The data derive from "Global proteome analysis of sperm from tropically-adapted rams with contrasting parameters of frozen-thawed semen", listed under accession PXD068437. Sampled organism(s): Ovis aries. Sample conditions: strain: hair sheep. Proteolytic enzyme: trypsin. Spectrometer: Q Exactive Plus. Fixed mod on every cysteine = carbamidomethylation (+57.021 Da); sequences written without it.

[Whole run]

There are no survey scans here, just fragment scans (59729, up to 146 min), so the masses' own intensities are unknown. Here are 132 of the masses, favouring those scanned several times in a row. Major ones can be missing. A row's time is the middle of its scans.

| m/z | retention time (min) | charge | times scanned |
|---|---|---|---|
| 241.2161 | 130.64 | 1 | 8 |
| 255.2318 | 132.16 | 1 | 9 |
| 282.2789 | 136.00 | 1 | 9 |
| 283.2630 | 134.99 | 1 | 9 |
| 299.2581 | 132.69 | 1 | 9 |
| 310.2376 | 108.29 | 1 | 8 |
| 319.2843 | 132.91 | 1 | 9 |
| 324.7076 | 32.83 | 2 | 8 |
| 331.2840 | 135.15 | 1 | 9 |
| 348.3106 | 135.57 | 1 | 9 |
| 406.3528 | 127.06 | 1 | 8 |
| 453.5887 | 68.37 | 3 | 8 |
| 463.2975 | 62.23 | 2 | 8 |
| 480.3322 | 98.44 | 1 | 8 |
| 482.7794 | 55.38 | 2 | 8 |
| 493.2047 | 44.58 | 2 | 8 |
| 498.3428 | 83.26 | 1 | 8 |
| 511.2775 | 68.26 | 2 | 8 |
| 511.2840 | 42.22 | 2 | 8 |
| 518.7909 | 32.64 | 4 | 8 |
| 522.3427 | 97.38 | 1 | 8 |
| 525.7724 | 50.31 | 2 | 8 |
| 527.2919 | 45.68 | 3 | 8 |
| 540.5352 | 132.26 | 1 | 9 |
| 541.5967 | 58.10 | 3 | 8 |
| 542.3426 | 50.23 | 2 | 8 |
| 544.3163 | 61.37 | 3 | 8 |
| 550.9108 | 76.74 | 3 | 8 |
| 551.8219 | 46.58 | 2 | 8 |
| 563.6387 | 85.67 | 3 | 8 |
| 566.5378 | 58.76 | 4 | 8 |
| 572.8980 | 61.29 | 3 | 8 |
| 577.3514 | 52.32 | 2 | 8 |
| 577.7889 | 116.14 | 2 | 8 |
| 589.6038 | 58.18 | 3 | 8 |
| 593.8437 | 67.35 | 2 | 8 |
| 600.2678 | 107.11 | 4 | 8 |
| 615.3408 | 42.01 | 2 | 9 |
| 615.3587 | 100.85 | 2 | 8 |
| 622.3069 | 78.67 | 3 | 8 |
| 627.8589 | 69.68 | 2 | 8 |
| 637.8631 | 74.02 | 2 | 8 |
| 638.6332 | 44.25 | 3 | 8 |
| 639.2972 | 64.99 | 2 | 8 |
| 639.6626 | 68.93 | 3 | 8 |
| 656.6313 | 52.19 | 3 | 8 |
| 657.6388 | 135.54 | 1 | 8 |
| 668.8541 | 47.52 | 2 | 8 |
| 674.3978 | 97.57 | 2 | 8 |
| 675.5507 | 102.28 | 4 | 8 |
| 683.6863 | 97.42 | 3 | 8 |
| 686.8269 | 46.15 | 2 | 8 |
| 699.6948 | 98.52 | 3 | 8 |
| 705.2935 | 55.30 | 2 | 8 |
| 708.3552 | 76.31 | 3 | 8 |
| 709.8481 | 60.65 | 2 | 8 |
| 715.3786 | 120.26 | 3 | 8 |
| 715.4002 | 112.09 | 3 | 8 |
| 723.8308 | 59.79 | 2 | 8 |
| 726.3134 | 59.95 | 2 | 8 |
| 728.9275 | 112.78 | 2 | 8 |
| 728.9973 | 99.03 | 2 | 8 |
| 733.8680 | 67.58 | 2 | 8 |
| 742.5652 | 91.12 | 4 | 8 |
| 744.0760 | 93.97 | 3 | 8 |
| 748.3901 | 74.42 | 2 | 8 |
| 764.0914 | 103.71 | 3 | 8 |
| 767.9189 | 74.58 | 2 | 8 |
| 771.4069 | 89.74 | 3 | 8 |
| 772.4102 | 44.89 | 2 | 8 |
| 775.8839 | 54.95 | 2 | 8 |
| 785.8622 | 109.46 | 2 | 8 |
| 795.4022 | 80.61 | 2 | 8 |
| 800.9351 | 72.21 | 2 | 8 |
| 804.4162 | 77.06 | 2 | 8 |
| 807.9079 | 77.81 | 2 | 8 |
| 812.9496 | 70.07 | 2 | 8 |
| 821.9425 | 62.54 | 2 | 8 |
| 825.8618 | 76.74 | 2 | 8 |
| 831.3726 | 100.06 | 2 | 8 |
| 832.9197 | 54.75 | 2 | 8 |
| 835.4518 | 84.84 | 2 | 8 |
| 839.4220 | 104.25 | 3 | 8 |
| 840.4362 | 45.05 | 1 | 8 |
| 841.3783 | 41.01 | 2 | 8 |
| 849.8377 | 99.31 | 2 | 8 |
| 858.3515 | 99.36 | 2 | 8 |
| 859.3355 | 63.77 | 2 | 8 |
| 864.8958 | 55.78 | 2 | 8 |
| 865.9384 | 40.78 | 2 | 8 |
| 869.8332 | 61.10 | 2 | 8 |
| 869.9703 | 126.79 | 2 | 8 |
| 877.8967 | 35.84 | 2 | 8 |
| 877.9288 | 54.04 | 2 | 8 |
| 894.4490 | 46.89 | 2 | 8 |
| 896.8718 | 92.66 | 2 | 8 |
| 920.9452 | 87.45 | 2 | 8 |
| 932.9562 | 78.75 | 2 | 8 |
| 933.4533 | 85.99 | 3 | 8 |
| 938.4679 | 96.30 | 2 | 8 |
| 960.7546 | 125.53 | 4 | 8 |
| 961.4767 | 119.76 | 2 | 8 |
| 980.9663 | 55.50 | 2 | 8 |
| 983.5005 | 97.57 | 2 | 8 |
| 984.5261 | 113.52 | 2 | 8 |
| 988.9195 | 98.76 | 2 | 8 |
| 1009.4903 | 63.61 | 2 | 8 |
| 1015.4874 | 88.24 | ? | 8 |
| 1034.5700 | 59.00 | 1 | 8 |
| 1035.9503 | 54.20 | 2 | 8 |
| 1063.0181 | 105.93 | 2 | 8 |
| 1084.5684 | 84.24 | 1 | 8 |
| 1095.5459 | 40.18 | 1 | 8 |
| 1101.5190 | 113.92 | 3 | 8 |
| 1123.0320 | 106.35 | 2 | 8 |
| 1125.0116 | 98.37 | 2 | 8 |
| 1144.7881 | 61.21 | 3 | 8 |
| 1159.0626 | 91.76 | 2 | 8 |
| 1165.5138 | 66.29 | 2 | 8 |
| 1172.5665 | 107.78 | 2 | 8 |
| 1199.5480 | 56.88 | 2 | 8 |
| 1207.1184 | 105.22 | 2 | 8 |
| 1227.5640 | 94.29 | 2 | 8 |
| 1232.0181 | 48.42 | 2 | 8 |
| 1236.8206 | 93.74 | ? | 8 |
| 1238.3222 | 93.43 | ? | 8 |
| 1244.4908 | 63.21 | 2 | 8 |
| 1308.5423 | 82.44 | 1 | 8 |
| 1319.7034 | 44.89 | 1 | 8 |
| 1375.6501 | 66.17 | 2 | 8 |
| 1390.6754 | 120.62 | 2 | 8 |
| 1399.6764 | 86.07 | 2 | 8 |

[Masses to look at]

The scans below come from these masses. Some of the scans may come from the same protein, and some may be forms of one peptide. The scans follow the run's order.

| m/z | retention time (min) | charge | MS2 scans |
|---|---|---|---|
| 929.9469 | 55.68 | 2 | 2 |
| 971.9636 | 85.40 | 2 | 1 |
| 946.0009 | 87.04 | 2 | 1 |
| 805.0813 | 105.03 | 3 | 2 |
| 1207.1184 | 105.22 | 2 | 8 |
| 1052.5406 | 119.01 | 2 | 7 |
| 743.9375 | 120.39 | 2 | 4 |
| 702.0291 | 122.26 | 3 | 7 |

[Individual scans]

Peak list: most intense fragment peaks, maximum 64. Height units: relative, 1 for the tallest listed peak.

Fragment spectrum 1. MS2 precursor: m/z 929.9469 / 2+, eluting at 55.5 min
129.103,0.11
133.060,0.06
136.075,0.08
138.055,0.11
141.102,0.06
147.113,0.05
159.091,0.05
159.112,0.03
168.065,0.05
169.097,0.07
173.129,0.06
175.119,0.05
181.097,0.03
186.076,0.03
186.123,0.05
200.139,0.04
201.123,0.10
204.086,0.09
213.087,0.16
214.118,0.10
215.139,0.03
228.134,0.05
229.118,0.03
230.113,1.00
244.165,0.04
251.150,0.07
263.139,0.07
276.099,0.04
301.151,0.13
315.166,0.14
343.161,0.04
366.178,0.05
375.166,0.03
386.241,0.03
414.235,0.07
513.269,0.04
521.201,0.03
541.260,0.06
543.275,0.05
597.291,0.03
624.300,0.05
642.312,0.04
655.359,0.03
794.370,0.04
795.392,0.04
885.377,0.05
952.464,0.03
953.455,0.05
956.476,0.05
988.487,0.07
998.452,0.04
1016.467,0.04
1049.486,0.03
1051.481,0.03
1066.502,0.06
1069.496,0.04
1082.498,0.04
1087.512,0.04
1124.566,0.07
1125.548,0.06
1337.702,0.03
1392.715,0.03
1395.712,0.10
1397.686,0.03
Candidates, best first: {"SLNVEPDGTGLTCTLAPN": "90%"}
Protein: Peroxiredoxin 5 (PRDX5, A0AC11B9Q9)
Fragment ions: 133.060 y1 +N, 230.113 y2 +P, 301.151 y3 +A, 201.123 b2 +SL, 315.166 b3 +N, 414.235 b4 +V, 543.275 b5 +E, 213.087 y2-NH3, 1087.512 y11-NH3, 794.370 b8-H2O, 1066.502 b11-NH3, 173.129 a2, 386.241 a4, 141.102 int(AP-CO), 169.097 int(AP), 186.123 int(NV-CO), 200.139 int(LN-CO), 214.118 int(NV), 215.139 int(LT), 228.134 int(LN), 229.118 int(VE), 343.161 int(NVE), 375.166 int(LTC), 541.260 int(PDGTGL)

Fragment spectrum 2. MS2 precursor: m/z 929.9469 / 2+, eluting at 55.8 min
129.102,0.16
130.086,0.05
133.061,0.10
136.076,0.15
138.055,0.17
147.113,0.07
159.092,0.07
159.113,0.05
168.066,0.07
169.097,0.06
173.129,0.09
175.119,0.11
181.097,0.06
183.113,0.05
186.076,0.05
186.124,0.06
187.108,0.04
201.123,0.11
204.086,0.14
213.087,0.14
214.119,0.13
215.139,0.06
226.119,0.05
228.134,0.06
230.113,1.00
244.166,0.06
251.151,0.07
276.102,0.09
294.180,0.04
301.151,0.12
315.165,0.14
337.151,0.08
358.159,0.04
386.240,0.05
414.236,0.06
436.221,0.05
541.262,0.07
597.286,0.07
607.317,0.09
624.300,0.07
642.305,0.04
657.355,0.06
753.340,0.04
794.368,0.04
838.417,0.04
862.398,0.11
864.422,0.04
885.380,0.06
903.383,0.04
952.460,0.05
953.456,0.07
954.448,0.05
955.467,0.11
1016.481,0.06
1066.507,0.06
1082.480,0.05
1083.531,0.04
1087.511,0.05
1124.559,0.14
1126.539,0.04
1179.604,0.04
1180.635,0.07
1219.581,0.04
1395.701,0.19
The same precursor as scan 1 and at about the same time. The peaks in common include scan 1's b2, b3, b4, y1, y2 and y3.
Candidates, best first: {"SLNVEPDGTGLTCTLAPN": "90%"}
Protein: Peroxiredoxin 5 (PRDX5, A0AC11B9Q9)
Fragment ions: 133.061 y1 +N, 230.113 y2 +P, 301.151 y3 +A, 201.123 b2 +SL, 315.165 b3 +N, 414.236 b4 +V, 1083.531 b11, 213.087 y2-NH3, 1087.511 y11-NH3, 183.113 b2-H2O, 794.368 b8-H2O, 1066.507 b11-NH3, 173.129 a2, 386.240 a4, 541.262 int(PDGTGL)

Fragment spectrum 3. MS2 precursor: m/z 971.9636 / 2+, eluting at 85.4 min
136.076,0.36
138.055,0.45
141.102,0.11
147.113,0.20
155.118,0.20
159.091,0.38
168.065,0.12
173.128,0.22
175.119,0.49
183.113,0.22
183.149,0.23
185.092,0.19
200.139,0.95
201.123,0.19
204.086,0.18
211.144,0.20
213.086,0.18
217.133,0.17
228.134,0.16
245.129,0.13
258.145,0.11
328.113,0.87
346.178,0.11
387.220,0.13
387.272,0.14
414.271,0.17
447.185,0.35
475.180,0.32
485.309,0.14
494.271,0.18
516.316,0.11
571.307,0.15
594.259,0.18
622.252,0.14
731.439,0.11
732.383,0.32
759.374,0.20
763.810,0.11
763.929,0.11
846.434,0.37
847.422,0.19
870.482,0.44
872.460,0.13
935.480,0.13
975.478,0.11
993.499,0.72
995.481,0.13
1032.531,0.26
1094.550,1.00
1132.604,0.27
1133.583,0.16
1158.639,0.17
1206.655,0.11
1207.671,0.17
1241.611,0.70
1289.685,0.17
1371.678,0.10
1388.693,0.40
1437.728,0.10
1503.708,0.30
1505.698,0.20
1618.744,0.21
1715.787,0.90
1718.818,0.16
Candidates, best first: {"NIPDDFFTFNSEEIVR": "99%"}
Protein: Ectonucleotide pyrophosphatase/phosphodiesterase 3 (ENPP3, A0AC11C227)
Fragment ions: 175.119 y1 +R, 387.272 y3 +IV, 516.316 y4 +E, 732.383 y6 +SE, 846.434 y7 +N, 993.499 y8 +F, 1094.550 y9 +T, 1241.611 y10 +F, 1388.693 y11 +F, 1503.708 y12 +D, 1618.744 y13 +D, 1715.787 y14 +P, 228.134 b2 +NI, 975.478 y8-H2O, 1371.678 y11-NH3, 200.139 a2, 183.149 int(IP-CO), 185.092 int(PD-CO), 211.144 int(IP), 213.086 int(PD), 328.113 int(PDD), 475.180 int(PDDF), 622.252 int(PDDFF)

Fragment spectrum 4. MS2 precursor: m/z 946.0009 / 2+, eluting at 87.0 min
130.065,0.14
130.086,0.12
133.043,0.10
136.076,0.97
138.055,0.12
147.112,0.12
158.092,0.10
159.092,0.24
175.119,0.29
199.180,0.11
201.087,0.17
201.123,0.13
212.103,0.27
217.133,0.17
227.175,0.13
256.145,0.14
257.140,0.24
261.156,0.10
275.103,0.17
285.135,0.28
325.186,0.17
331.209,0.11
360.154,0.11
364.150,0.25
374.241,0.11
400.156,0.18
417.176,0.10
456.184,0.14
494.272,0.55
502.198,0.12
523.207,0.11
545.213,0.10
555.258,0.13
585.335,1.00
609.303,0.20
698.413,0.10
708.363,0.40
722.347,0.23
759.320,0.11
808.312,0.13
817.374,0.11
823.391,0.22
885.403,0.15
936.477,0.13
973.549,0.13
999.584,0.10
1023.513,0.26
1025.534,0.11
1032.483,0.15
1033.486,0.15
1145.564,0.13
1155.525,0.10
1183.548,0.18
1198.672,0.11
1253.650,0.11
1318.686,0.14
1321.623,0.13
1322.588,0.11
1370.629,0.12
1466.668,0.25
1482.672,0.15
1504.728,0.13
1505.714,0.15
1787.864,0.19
Candidates, best first: {"AEYLQTWSTLIPNINK": "99%"}
Protein: Ectonucleotide pyrophosphatase/phosphodiesterase 3 (ENPP3, A0AC11C227)
Fragment ions: 147.112 y1 +K, 261.156 y2 +N, 374.241 y3 +I, 585.335 y5 +PN, 698.413 y6 +I, 999.584 y9 +STL, 201.087 b2 +AE, 364.150 b3 +Y, 130.086 y1-NH3, 325.186 int(IPN), 136.076 imm Y, 159.092 imm W

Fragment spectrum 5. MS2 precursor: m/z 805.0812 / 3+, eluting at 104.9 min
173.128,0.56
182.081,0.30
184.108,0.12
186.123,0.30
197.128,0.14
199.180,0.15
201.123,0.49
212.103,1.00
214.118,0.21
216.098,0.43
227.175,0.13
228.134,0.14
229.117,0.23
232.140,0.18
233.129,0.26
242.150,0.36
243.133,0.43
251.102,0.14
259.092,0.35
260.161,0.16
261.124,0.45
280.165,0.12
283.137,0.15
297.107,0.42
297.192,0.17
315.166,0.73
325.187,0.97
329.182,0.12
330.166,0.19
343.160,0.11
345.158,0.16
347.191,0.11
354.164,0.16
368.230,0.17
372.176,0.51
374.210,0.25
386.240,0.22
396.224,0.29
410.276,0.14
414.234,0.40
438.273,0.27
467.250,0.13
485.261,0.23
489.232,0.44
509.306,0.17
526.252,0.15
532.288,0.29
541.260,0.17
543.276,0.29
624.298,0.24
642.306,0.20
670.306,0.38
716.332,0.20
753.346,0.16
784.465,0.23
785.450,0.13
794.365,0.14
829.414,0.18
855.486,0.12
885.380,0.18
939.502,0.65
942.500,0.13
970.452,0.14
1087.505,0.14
Against scan 1, the neutral mass is about 554.34 Da heavier. The peaks in common include scan 1's b2, b3, b4 and b5. Moved by the same mass: that scan's y2 to 784.465 (y7 here), y3 to 855.486 (y8 here).
Candidates, best first: {"SLNVEPDGTGLTCTLAPNILSQL": "90%"}
Protein: Peroxiredoxin 5 (PRDX5, A0AC11B9Q9)
Fragment ions: 260.161 y2 +QL, 347.191 y3 +S, 784.465 y7, 855.486 y8 +A, 201.123 b2 +SL, 315.166 b3 +N, 414.234 b4 +V, 543.276 b5 +E, 970.452 b10, 242.150 y2-H2O, 243.133 y2-NH3, 329.182 y3-H2O, 330.166 y3-NH3, 396.224 b4-H2O, 526.252 b5-NH3, 794.365 b8-H2O, 173.128 a2, 386.240 a4, 216.098 int(GTG), 283.137 int(APN), 325.187 int(PNI), 343.160 int(NVE), 438.273 int(PNIL), 541.260 int(PDGTGL)

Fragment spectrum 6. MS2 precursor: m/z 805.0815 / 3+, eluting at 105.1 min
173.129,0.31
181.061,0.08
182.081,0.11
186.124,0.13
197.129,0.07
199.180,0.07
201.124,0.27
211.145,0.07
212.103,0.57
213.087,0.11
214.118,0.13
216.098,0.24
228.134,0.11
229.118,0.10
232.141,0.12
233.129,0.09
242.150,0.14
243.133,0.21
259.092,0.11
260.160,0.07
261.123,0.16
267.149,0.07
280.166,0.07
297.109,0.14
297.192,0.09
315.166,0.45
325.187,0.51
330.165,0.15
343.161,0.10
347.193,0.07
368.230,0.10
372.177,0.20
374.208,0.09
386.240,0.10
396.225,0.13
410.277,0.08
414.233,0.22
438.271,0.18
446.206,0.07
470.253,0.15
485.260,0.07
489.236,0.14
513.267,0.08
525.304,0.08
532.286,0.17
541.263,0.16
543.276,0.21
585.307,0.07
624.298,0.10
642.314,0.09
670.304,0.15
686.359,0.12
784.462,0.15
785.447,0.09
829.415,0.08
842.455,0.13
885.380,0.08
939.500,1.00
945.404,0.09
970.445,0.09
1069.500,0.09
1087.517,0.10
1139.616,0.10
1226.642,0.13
Same precursor as scan 5 and at about the same time. Shared peaks include scan 5's b2, b3, b4, b5, b10, y2, y3 and y7.
Candidates, best first: {"SLNVEPDGTGLTCTLAPNILSQL": "90%"}
Protein: Peroxiredoxin 5 (PRDX5, A0AC11B9Q9)
Fragment ions: 260.160 y2 +QL, 347.193 y3 +S, 784.462 y7, 201.124 b2 +SL, 315.166 b3 +N, 414.233 b4 +V, 543.276 b5 +E, 970.445 b10, 242.150 y2-H2O, 243.133 y2-NH3, 330.165 y3-NH3, 396.225 b4-H2O, 173.129 a2, 386.240 a4, 216.098 int(GTG), 325.187 int(PNI), 343.161 int(NVE), 438.271 int(PNIL), 446.206 int(CTLA), 525.304 int(PNILS), 541.263 int(PDGTGL)

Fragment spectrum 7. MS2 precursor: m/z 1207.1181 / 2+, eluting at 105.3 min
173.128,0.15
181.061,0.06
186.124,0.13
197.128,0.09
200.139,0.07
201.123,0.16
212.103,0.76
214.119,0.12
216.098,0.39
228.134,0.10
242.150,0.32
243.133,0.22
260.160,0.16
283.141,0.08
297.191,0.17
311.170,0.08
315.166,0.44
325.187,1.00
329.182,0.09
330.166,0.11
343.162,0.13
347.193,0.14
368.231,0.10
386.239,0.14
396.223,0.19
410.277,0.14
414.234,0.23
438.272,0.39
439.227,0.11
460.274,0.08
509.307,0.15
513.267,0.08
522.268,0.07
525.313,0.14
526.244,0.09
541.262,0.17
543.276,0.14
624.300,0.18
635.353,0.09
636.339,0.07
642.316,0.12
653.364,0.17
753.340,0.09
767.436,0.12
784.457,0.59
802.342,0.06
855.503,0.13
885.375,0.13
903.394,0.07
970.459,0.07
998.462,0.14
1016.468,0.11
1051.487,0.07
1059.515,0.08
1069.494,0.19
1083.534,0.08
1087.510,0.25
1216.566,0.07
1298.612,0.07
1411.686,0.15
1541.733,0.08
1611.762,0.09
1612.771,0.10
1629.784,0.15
The same neutral mass as scan 5, at another charge and at about the same time. Recurring here: that scan's b3, b4, b5, b10, y2, y3, y7 and y8.
Candidates, best first: {"SLNVEPDGTGLTCTLAPNILSQL": "99%"}
Protein: Peroxiredoxin 5 (PRDX5, A0AC11B9Q9)
Fragment ions: 260.160 y2 +QL, 347.193 y3 +S, 460.274 y4 +L, 784.457 y7 +PNI, 855.503 y8 +A, 201.123 b2 +SL, 315.166 b3 +N, 414.234 b4 +V, 543.276 b5 +E, 970.459 b10, 1083.534 b11 +L, 1629.784 b16, 242.150 y2-H2O, 243.133 y2-NH3, 329.182 y3-H2O, 330.166 y3-NH3, 767.436 y7-NH3, 396.223 b4-H2O, 526.244 b5-NH3, 1541.733 b15-NH3, 1611.762 b16-H2O, 1612.771 b16-NH3, 173.128 a2, 386.239 a4, 216.098 int(GTG), 283.141 int(APN), 325.187 int(PNI), 343.162 int(NVE), 438.272 int(PNIL), 541.262 int(PDGTGL), 653.364 int(PNILSQ)

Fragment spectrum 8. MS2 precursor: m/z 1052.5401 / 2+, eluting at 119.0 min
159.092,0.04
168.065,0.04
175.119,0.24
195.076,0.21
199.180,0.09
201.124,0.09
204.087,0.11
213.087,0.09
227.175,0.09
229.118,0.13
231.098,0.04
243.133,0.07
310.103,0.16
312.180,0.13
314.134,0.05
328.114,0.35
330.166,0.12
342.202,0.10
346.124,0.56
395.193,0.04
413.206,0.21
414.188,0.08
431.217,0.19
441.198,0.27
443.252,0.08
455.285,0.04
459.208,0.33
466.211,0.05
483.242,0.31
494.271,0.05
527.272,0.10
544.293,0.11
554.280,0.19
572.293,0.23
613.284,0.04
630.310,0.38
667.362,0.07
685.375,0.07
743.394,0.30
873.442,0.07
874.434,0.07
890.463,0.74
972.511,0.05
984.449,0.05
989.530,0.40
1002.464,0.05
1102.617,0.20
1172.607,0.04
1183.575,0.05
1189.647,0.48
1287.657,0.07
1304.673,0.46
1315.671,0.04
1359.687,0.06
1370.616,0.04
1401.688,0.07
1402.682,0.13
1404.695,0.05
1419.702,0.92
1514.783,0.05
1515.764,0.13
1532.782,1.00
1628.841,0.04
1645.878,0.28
Candidates, best first: {"ETDLLLDDSLVFLFGNHR": "99%"}
Protein: Peroxiredoxin 5 (PRDX5, A0AC11B9Q9)
Fragment ions: 175.119 y1 +R, 312.180 y2 +H, 483.242 y4 +GN, 630.310 y5 +F, 743.394 y6 +L, 890.463 y7 +F, 989.530 y8 +V, 1102.617 y9 +L, 1189.647 y10 +S, 1304.673 y11 +D, 1419.702 y12 +D, 1532.782 y13 +L, 1645.878 y14 +L, 231.098 b2 +ET, 346.124 b3 +D, 459.208 b4 +L, 572.293 b5 +L, 685.375 b6 +L, 1002.464 b9 +DDS, 466.211 y4-NH3, 613.284 y5-NH3, 873.442 y7-NH3, 972.511 y8-NH3, 1287.657 y11-NH3, 1401.688 y12-H2O, 1402.682 y12-NH3, 1514.783 y13-H2O, 1515.764 y13-NH3, 1628.841 y14-NH3, 213.087 b2-H2O, 328.114 b3-H2O, 441.198 b4-H2O, 554.280 b5-H2O, 667.362 b6-H2O, 984.449 b9-H2O, 199.180 int(LL-CO), 201.124 int(SL), 227.175 int(LL), 229.118 int(DL), 330.166 int(TDL), 342.202 int(DLL), 443.252 int(TDLL), 455.285 int(DLLL)

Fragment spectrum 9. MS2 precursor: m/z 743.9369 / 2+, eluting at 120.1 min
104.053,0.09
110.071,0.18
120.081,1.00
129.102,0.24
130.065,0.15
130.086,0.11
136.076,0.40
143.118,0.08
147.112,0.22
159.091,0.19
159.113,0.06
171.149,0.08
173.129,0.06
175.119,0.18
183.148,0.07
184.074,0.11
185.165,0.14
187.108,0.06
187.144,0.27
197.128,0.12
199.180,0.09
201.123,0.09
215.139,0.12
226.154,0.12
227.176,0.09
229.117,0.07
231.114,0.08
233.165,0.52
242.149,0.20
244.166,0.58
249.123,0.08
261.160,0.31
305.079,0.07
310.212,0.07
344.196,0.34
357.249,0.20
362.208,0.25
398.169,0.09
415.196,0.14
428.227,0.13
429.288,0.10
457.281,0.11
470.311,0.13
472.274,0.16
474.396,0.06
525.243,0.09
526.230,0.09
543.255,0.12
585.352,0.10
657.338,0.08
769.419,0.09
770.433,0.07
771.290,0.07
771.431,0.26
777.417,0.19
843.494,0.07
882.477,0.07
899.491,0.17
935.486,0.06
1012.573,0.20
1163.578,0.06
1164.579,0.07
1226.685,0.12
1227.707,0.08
Candidates, best first: {"IFTLLQWLDLPK": "99%"}
Protein: Ectonucleotide pyrophosphatase/phosphodiesterase 3 (ENPP3, A0AC11C227)
Fragment ions: 147.112 y1 +K, 244.166 y2 +P, 357.249 y3 +L, 472.274 y4 +D, 585.352 y5 +L, 771.431 y6 +W, 899.491 y7 +Q, 1012.573 y8 +L, 261.160 b2 +IF, 362.208 b3 +T, 129.102 y1-H2O, 130.086 y1-NH3, 226.154 y2-H2O, 882.477 y7-NH3, 344.196 b3-H2O, 457.281 b4-H2O, 1226.685 b10-NH3, 233.165 a2, 187.144 int(TL-CO), 197.128 int(TL-H2O), 199.180 int(LL-CO), 201.123 int(LD-CO), 215.139 int(TL), 227.176 int(LL), 229.117 int(LD), 242.149 int(LQ), 249.123 int(FT), 415.196 int(WLD), 428.227 int(LQW), 543.255 int(QWLD), 120.081 imm F, 159.091 imm W

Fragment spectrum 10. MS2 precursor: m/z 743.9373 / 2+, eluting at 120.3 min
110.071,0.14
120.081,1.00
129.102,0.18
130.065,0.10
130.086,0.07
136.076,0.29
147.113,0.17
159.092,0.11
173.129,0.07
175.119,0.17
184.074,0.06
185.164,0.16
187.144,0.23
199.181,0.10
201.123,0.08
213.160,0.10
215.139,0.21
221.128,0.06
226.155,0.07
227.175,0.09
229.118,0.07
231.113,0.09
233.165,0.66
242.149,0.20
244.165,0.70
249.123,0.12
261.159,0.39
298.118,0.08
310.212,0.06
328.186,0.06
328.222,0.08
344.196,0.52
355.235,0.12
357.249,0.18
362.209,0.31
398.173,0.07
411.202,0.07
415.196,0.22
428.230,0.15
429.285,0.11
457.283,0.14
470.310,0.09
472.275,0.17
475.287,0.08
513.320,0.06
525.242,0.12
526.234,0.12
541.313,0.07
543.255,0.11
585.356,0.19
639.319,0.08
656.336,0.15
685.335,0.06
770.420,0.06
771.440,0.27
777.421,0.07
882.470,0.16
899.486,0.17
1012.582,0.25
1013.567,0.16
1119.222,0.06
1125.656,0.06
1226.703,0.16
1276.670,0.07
The same precursor as scan 9 and at about the same time. The peaks in common include that scan's y1, y2, y3, y4, y5, y6, y7 and y8.
Candidates, best first: {"IFTLLQWLDLPK": "99%"}
Protein: Ectonucleotide pyrophosphatase/phosphodiesterase 3 (ENPP3, A0AC11C227)
Fragment ions: 147.113 y1 +K, 244.165 y2 +P, 357.249 y3 +L, 472.275 y4 +D, 585.356 y5 +L, 771.440 y6 +W, 899.486 y7 +Q, 1012.582 y8 +L, 1125.656 y9 +L, 1226.703 y10 +T, 261.159 b2 +IF, 362.209 b3 +T, 475.287 b4 +L, 129.102 y1-H2O, 130.086 y1-NH3, 226.155 y2-H2O, 882.470 y7-NH3, 344.196 b3-H2O, 457.283 b4-H2O, 233.165 a2, 187.144 int(TL-CO), 199.181 int(LL-CO), 201.123 int(LD-CO), 215.139 int(TL), 221.128 int(FT-CO), 227.175 int(LL), 229.118 int(LD), 231.113 int(FT-H2O), 242.149 int(LQ), 249.123 int(FT), 310.212 int(TLL-H2O), 328.222 int(TLL), 355.235 int(LLQ), 415.196 int(WLD), 428.230 int(LQW), 541.313 int(LLQW), 543.255 int(QWLD), 120.081 imm F, 159.092 imm W

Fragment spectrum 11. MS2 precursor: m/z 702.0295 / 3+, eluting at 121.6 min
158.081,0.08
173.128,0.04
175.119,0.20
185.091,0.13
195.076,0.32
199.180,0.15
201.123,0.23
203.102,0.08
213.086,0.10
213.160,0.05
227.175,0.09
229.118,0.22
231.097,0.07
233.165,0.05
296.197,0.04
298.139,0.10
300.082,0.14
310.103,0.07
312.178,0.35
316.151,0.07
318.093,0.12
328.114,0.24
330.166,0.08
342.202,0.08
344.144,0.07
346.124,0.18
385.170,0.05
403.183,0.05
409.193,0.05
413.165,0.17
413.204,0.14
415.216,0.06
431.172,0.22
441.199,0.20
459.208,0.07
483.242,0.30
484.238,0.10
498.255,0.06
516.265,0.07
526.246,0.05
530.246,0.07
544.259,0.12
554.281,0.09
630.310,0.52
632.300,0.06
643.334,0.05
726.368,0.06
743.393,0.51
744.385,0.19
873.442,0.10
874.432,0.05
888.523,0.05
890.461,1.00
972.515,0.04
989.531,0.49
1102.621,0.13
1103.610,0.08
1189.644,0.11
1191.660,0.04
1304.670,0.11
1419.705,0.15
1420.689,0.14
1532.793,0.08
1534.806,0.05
The same neutral mass as scan 8, at another charge, but 3 min later. Recurring here: scan 8's y6, y7, y8, y9, y10, y11, y12 and y13.
Candidates, best first: {"ETDLLLDDSLVFLFGNHR": "99%"}
Protein: Peroxiredoxin 5 (PRDX5, A0AC11B9Q9)
Fragment ions: 175.119 y1 +R, 312.178 y2 +H, 483.242 y4 +GN, 630.310 y5 +F, 743.393 y6 +L, 890.461 y7 +F, 989.531 y8 +V, 1102.621 y9 +L, 1189.644 y10 +S, 1304.670 y11 +D, 1419.705 y12 +D, 1532.793 y13 +L, 231.097 b2 +ET, 346.124 b3 +D, 459.208 b4 +L, 409.193 y3-NH3, 726.368 y6-NH3, 873.442 y7-NH3, 972.515 y8-NH3, 213.086 b2-H2O, 328.114 b3-H2O, 441.199 b4-H2O, 554.281 b5-H2O, 203.102 a2, 173.128 int(SL-CO), 199.180 int(LL-CO), 201.123 int(SL), 213.160 int(LV), 227.175 int(LL), 229.118 int(DL), 298.139 int(DSL-H2O), 300.082 int(DDS-H2O), 316.151 int(DSL), 318.093 int(DDS), 330.166 int(TDL), 342.202 int(DLL), 344.144 int(LDD), 415.216 int(DSLV)

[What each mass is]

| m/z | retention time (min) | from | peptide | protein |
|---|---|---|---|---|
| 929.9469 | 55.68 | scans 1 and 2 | SLNVEPDGTGLTCTLAPN | PRDX5 |
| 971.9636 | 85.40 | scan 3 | NIPDDFFTFNSEEIVR | ENPP3 |
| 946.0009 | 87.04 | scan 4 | AEYLQTWSTLIPNINK | ENPP3 |
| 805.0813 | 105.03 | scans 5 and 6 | SLNVEPDGTGLTCTLAPNILSQL | PRDX5 |
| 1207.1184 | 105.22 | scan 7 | SLNVEPDGTGLTCTLAPNILSQL | PRDX5 |
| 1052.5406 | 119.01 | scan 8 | ETDLLLDDSLVFLFGNHR | PRDX5 |
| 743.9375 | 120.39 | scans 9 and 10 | IFTLLQWLDLPK | ENPP3 |
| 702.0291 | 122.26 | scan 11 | ETDLLLDDSLVFLFGNHR | PRDX5 |

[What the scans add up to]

- Scans 1, 2, 5, 6, 7, 8 and 11: 3 peptides of Peroxiredoxin 5 (PRDX5, A0AC11B9Q9). These scans cover residues 165-182 and 197-219 of its 219 residues.
- Scans 3, 4, 9 and 10: 3 peptides of Ectonucleotide pyrophosphatase/phosphodiesterase 3 (ENPP3, A0AC11C227). These scans cover residues 199-214, 327-338 and 437-452 of its 902 residues.